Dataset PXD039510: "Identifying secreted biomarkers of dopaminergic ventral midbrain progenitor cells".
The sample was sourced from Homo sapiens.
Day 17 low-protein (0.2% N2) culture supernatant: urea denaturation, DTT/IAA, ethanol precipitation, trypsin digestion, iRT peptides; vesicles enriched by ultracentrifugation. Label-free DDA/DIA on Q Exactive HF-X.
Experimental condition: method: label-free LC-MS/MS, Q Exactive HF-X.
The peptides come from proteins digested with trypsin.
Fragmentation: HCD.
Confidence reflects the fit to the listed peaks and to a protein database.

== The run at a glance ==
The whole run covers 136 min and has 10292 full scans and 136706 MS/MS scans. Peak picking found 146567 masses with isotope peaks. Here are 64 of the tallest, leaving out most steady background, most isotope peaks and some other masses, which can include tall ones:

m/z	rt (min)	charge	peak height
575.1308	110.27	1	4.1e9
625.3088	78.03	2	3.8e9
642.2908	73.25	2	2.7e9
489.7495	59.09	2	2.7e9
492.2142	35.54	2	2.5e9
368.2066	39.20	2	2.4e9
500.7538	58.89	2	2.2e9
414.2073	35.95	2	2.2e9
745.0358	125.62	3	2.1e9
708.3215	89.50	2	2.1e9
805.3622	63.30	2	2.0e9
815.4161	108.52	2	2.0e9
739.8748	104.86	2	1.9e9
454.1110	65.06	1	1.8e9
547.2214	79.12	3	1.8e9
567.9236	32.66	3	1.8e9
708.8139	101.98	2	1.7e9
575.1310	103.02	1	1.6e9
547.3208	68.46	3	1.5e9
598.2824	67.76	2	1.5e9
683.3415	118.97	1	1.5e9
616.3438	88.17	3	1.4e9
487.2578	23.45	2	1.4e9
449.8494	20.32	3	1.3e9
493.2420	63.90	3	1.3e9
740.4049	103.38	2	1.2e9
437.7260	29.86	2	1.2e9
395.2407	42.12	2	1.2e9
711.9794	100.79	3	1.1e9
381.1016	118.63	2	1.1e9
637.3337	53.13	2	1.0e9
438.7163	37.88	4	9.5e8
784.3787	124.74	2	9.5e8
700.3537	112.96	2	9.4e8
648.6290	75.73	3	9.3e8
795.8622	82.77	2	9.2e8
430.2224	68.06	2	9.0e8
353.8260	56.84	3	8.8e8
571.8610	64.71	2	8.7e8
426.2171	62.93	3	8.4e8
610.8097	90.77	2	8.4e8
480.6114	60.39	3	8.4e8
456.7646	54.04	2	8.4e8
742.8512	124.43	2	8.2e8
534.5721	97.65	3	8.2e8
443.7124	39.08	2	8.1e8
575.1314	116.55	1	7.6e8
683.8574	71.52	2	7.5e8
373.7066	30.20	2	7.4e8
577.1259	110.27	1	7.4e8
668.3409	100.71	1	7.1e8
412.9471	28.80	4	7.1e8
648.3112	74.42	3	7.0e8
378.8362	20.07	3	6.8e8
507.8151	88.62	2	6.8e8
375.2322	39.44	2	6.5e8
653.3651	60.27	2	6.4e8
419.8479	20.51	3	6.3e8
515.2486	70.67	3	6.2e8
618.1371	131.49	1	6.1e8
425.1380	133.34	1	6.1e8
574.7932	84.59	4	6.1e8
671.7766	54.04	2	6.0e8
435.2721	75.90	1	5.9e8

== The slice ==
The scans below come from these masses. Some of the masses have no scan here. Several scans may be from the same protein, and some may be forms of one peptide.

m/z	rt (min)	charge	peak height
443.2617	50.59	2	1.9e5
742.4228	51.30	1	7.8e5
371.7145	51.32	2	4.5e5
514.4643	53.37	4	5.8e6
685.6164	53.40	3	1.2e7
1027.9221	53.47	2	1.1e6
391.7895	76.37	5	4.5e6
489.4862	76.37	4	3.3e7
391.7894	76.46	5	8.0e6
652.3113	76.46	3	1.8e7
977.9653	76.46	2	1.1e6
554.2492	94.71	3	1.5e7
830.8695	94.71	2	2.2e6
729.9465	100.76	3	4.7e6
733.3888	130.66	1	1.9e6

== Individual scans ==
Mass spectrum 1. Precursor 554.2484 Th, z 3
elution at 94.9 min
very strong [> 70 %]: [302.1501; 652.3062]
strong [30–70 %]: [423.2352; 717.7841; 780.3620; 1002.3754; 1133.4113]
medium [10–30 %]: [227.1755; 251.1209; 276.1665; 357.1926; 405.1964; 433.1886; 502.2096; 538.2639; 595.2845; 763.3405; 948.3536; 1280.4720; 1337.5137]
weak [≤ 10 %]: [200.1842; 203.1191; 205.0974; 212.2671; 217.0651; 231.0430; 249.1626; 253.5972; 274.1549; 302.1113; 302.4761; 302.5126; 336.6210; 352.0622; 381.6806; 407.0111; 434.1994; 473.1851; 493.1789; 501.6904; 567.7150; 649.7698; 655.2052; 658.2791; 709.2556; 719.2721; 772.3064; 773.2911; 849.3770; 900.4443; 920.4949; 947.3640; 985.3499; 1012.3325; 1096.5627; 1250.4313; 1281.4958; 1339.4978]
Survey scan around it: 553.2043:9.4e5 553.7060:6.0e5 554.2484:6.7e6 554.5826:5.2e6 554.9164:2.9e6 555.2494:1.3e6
Identified fragments: y2 276.17 | y3 423.24 | y4 538.26 | y5 595.28 | y6 652.31 | y7 780.36 | y8 1002.38 | y8++ 501.69 | y9 1133.41 | y10 1280.47 | y11 1337.51 | y12++ 717.78 | b2 227.18 | y3-H2O++ 203.12 | y7-NH3 763.34 | y7-H2O++ 381.68 | y8-NH3 985.35 | y8-NH3++ 493.18 | int GF 205.10 | int PGF 302.15 | int PGFM 433.19 | int PGFMC[Cysteinyl] 655.21
Proposed sequence: IIPGFMC[Cysteinyl]QGGDFTR, probable
Source protein: Peptidyl-prolyl cis-trans isomerase A (PPIA, P62937) (or a close relative)

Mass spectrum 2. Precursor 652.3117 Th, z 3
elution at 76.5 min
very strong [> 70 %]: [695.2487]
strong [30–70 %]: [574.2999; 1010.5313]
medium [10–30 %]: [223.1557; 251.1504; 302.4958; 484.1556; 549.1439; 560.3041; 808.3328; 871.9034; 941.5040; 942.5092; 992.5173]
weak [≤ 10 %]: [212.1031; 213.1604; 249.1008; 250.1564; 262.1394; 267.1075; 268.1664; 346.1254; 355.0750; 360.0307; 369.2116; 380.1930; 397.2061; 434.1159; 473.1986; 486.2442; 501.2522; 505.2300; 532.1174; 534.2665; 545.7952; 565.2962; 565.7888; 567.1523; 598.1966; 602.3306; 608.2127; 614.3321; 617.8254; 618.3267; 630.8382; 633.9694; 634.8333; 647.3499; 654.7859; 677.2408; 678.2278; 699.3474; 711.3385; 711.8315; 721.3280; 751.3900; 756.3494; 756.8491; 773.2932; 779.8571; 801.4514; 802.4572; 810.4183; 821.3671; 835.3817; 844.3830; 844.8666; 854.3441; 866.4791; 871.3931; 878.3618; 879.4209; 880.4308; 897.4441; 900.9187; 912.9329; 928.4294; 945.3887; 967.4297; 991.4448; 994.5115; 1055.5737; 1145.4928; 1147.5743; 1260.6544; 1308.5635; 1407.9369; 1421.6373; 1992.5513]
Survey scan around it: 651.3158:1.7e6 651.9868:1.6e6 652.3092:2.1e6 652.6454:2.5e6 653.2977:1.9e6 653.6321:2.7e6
Identified fragments: y2 262.14 | y3 484.16 | y4 598.20 | y5 695.25 | y6 808.33 | y7 945.39 | y7++ 473.20 | y9 1145.49 | y10 1308.56 | y10++ 654.79 | y11 1421.64 | y11++ 711.34 | y12++ 779.86 | y13++ 844.38 | y14++ 900.92 | b3 268.17 | b4 397.21 | b5 534.27 | b6 647.35 | b7 810.42 | b8 897.44 | b9 1010.53 | b10 1147.57 | b10++ 574.30 | b11 1260.65 | b11++ 630.84 | y5-H2O 677.24 | y5-NH3 678.23 | y13-H2O++ 835.38 | b3-H2O 250.16 | b8-H2O 879.42 | b9-H2O 992.52 | b10-H2O++ 565.30 | a4 369.21 | int PN 212.10 | int HL-CO 223.16 | int HL 251.15 | int EH 267.11 | int LEH 380.19 | int PNC[Cysteinyl] 434.12 | int PNC[Cysteinyl]D 549.14
Proposed sequence: GPLEHLYSLHIPNC[Cysteinyl]DK, probable
Source protein: Insulin-like growth factor-binding protein 2 (IGFBP2, P18065)

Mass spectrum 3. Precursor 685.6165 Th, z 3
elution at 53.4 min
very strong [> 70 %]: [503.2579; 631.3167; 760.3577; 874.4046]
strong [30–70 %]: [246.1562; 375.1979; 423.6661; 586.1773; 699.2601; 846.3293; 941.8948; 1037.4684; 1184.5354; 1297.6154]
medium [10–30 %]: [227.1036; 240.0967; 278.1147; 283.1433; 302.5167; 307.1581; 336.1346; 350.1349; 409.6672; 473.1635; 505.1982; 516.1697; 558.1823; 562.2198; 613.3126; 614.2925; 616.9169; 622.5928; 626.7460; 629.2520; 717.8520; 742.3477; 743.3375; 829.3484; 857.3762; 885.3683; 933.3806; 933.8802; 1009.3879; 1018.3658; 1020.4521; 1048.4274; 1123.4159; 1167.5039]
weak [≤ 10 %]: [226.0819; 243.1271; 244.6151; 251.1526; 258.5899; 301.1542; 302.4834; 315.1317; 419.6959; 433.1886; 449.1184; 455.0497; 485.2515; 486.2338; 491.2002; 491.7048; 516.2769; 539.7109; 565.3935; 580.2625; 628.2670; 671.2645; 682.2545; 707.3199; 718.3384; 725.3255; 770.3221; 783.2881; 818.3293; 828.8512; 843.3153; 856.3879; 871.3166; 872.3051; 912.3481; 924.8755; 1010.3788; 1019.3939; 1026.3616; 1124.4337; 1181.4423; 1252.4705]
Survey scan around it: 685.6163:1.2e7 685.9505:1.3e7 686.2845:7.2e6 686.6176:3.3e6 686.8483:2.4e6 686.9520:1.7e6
Identified fragments: y2 246.16 | y3 375.20 | y4 503.26 | y5 631.32 | y6 760.36 | y7 874.40 | y8 1037.47 | y9 1184.54 | y10 1297.62 | y11++ 717.85 | y12++ 828.85 | y14++ 941.89 | y14+++ 628.27 | b7 871.32 | b8 1018.37 | b9 1181.44 | y4-H2O 485.25 | y4-NH3 486.23 | y4-H2O++ 243.13 | y5-H2O 613.31 | y5-NH3 614.29 | y5-H2O++ 307.16 | y6-H2O 742.35 | y6-NH3 743.34 | y7-H2O 856.39 | y7-NH3 857.38 | y8-NH3 1020.45 | y9-NH3 1167.50 | y14-NH3++ 933.38 | a7 843.32 | int PE 227.10 | int HL 251.15 | int YN 278.11 | int PEC[Cysteinyl] 449.12 | int C[Cysteinyl]HL 473.16 | int PEC[Cysteinyl]H 586.18 | int PEC[Cysteinyl]HL 699.26 | int PEC[Cysteinyl]HLF 846.33 | y12++ M+1 829.35 | y14-NH3++ M+1 933.88
Proposed sequence: GDPEC[Cysteinyl]HLFYNEQQEAR, probable
Source protein: Insulin-like growth factor-binding protein 2 (IGFBP2, P18065)

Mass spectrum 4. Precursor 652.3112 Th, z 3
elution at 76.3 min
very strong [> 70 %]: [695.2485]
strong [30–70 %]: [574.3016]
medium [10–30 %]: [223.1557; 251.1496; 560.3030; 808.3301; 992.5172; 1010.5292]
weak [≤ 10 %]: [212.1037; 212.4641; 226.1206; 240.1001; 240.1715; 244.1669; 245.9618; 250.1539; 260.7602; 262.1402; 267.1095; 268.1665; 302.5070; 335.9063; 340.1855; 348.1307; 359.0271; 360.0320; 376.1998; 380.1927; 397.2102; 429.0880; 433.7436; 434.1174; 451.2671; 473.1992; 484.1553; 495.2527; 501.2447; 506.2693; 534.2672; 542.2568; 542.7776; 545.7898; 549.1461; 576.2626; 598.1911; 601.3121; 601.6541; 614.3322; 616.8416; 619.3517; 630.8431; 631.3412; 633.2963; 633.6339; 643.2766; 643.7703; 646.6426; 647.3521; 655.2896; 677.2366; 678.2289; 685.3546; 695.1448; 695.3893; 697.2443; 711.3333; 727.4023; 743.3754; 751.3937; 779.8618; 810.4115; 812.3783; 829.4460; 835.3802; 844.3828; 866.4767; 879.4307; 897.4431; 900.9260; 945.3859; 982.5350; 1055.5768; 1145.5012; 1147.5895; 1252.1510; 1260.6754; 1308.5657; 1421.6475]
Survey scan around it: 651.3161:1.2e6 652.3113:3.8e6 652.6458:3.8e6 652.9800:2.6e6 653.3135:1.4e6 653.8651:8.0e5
The same precursor as scan 2 and at about the same time. The peaks in common include that scan's y7++, y9, y10, y11, y11++, y12++, y13++ and y14++.
Identified fragments: y2 262.14 | y3 484.16 | y4 598.19 | y5 695.25 | y5++ 348.13 | y6 808.33 | y7 945.39 | y7++ 473.20 | y9 1145.50 | y10 1308.57 | y11 1421.65 | y11++ 711.33 | y12++ 779.86 | y13++ 844.38 | y14++ 900.93 | b3 268.17 | b4 397.21 | b5 534.27 | b6 647.35 | b7 810.41 | b8 897.44 | b9 1010.53 | b10 1147.59 | b10++ 574.30 | b11 1260.68 | b11++ 630.84 | y5-H2O 677.24 | y5-NH3 678.23 | y13-H2O++ 835.38 | b3-H2O 250.15 | b8-H2O 879.43 | b9-H2O 992.52 | a3 240.17 | a5 506.27 | a9 982.54 | parent-NH3+++ 646.64 | int PN 212.10 | int HL-CO 223.16 | int HL 251.15 | int EH 267.11 | int PLE 340.19 | int LEH 380.19 | int PNC[Cysteinyl] 434.12 | int SLHI 451.27 | int HLYS 501.24 | int PNC[Cysteinyl]D 549.15 | b11++ M+1 631.34
Proposed sequence: GPLEHLYSLHIPNC[Cysteinyl]DK, probable
Source protein: Insulin-like growth factor-binding protein 2 (IGFBP2, P18065)

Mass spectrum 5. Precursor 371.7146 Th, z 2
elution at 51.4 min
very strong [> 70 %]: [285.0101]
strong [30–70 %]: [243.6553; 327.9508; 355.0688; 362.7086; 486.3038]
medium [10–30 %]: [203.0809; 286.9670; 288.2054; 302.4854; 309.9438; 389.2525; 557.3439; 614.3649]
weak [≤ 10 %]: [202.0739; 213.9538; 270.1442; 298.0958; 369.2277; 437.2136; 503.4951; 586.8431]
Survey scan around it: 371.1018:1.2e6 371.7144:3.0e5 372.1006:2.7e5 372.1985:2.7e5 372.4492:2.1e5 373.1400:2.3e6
Identified fragments: y2 288.21 | y3 389.25 | y4 486.30 | y4++ 243.66 | y5 557.34 | y6 614.36 | b5-H2O 437.21 | parent-H2O++ 362.71 | int APT 270.14
Proposed sequence: QGAPTIR, secure
Source protein: Insulin-like growth factor-binding protein 2 (IGFBP2, P18065)

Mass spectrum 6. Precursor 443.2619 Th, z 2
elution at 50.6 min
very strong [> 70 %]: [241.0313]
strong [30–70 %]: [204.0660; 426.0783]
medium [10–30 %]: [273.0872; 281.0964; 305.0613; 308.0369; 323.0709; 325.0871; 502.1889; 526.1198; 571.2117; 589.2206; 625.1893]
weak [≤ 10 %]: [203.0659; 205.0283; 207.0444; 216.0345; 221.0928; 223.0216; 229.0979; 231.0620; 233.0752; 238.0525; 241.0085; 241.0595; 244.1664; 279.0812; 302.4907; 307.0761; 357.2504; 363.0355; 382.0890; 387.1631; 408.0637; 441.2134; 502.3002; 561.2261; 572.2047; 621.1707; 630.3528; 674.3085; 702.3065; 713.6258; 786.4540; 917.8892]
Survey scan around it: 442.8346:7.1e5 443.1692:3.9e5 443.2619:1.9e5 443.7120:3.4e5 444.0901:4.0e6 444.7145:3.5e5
Identified fragments: y2 244.17 | y3 357.25 | y6 630.35 | y7 786.45
Proposed sequence: VRGSEIPK, probable
Source protein: Translin-associated protein X (TSNAX, Q99598)

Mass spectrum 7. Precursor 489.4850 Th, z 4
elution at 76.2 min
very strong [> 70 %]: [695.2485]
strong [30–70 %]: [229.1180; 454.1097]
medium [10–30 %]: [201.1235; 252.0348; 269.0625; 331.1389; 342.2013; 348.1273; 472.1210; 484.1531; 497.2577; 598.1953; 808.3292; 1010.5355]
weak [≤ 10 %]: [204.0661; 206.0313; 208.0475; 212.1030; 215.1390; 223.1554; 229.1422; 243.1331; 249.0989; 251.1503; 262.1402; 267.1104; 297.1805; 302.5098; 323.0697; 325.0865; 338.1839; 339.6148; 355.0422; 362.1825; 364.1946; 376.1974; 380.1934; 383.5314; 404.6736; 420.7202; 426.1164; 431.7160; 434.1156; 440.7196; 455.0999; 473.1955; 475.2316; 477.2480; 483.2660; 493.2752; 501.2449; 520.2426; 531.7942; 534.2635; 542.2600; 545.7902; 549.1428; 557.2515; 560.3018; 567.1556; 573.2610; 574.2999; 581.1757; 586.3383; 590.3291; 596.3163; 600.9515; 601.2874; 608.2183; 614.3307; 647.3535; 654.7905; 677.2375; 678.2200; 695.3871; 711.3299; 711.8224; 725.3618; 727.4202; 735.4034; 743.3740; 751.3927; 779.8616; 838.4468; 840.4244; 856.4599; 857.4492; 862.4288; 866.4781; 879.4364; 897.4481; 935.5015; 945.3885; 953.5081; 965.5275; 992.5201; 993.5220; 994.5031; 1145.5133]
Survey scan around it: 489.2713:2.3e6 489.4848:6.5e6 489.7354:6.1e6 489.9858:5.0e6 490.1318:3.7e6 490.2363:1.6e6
Same neutral mass as scan 4, in a different charge state and at about the same time. The peaks in common include that scan's y5, y5++, y6, y7, y7++, y9, y11++ and y12++.
Identified fragments: y2 262.14 | y3 484.15 | y4 598.20 | y5 695.25 | y5++ 348.13 | y6 808.33 | y6++ 404.67 | y7 945.39 | y7++ 473.20 | y9 1145.51 | y9++ 573.26 | y10++ 654.79 | y11++ 711.33 | y12++ 779.86 | y12+++ 520.24 | y14+++ 600.95 | y15++++ 475.23 | b5 534.26 | b6 647.35 | b8 897.45 | b9 1010.54 | b10++ 574.30 | y4-NH3 581.18 | y5-H2O 677.24 | y5-NH3 678.22 | y5-NH3++ 339.61 | b8-H2O 879.44 | b9-H2O 992.52 | int SLH 338.18 | int LEH-H2O 362.18 | int LEH 380.19 | int PNC[Cysteinyl] 434.12 | int PLEH 477.25 | int LEHL 493.28 | int HLYS 501.24 | int PNC[Cysteinyl]D 549.14 | int PLEHL 590.33 | y14+++ M+1 601.29 | b9-H2O M+1 993.52
Proposed sequence: GPLEHLYSLHIPNC[Cysteinyl]DK, probable
Source protein: Insulin-like growth factor-binding protein 2 (IGFBP2, P18065)

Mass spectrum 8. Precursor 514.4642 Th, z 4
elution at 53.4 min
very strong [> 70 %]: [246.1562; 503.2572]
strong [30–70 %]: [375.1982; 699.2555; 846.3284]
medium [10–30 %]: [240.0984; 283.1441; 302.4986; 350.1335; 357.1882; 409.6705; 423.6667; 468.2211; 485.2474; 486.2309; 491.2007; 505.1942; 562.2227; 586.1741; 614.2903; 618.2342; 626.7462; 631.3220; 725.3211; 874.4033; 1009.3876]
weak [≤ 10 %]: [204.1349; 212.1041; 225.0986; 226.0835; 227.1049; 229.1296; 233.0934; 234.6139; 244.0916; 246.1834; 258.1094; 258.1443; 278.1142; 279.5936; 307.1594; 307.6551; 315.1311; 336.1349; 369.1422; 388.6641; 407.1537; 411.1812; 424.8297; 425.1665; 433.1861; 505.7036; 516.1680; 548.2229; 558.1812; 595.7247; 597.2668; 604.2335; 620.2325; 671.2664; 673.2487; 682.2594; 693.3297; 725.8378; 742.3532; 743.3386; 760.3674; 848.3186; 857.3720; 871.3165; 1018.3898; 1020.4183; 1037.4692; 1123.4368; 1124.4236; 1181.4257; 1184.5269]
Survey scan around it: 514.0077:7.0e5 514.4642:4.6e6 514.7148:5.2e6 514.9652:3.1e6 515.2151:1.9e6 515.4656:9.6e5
Same neutral mass as scan 3, in a different charge state and at about the same time. Recurring here: scan 3's y2, y3, y4, y5, y6, y7, y8 and y9.
Identified fragments: y2 246.16 | y3 375.20 | y4 503.26 | y5 631.32 | y6 760.37 | y7 874.40 | y8 1037.47 | y9 1184.53 | b7 871.32 | b8 1018.39 | b9 1181.43 | y2-NH3 229.13 | y3-H2O 357.19 | y4-H2O 485.25 | y4-NH3 486.23 | y5-NH3 614.29 | y5-H2O++ 307.16 | y6-H2O 742.35 | y6-NH3 743.34 | y7-NH3 857.37 | y8-NH3 1020.42 | int NE-H2O 226.08 | int PE 227.10 | int EQ-H2O 240.10 | int NE 244.09 | int EQ 258.11 | int YN 278.11 | int YNE 407.15 | int PEC[Cysteinyl]H 586.17 | int C[Cysteinyl]HLF 620.23 | int PEC[Cysteinyl]HL 699.26 | int PEC[Cysteinyl]HLF 846.33
Proposed sequence: GDPEC[Cysteinyl]HLFYNEQQEAR, favoured
Source protein: Insulin-like growth factor-binding protein 2 (IGFBP2, P18065), if the peptide is right

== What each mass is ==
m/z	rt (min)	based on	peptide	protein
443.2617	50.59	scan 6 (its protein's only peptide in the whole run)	VRGSEIPK	TSNAX (rests on one peptide)
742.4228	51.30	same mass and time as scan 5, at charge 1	QGAPTIR	IGFBP2
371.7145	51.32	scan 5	QGAPTIR	IGFBP2
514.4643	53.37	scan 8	GDPEC[Cysteinyl]HLFYNEQQEAR (uncertain)	IGFBP2, if the peptide is right
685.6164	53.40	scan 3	GDPEC[Cysteinyl]HLFYNEQQEAR	IGFBP2
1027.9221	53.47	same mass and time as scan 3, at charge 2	GDPEC[Cysteinyl]HLFYNEQQEAR	IGFBP2
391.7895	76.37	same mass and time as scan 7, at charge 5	GPLEHLYSLHIPNC[Cysteinyl]DK	IGFBP2
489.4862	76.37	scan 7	GPLEHLYSLHIPNC[Cysteinyl]DK	IGFBP2
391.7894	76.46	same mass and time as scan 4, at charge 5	GPLEHLYSLHIPNC[Cysteinyl]DK	IGFBP2
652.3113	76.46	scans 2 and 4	GPLEHLYSLHIPNC[Cysteinyl]DK	IGFBP2
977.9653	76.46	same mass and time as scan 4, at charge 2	GPLEHLYSLHIPNC[Cysteinyl]DK	IGFBP2
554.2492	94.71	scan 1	IIPGFMC[Cysteinyl]QGGDFTR	PPIA (or a close relative)
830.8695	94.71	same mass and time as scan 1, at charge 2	IIPGFMC[Cysteinyl]QGGDFTR	PPIA (or a close relative)
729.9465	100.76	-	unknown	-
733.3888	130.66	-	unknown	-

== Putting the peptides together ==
- Scans 2, 3, 4, 5 and 7: 3 peptides of Insulin-like growth factor-binding protein 2 (IGFBP2, P18065). These scans cover residues 248-263 and 295-317 of its 325 residues. Scan 8 may belong here too.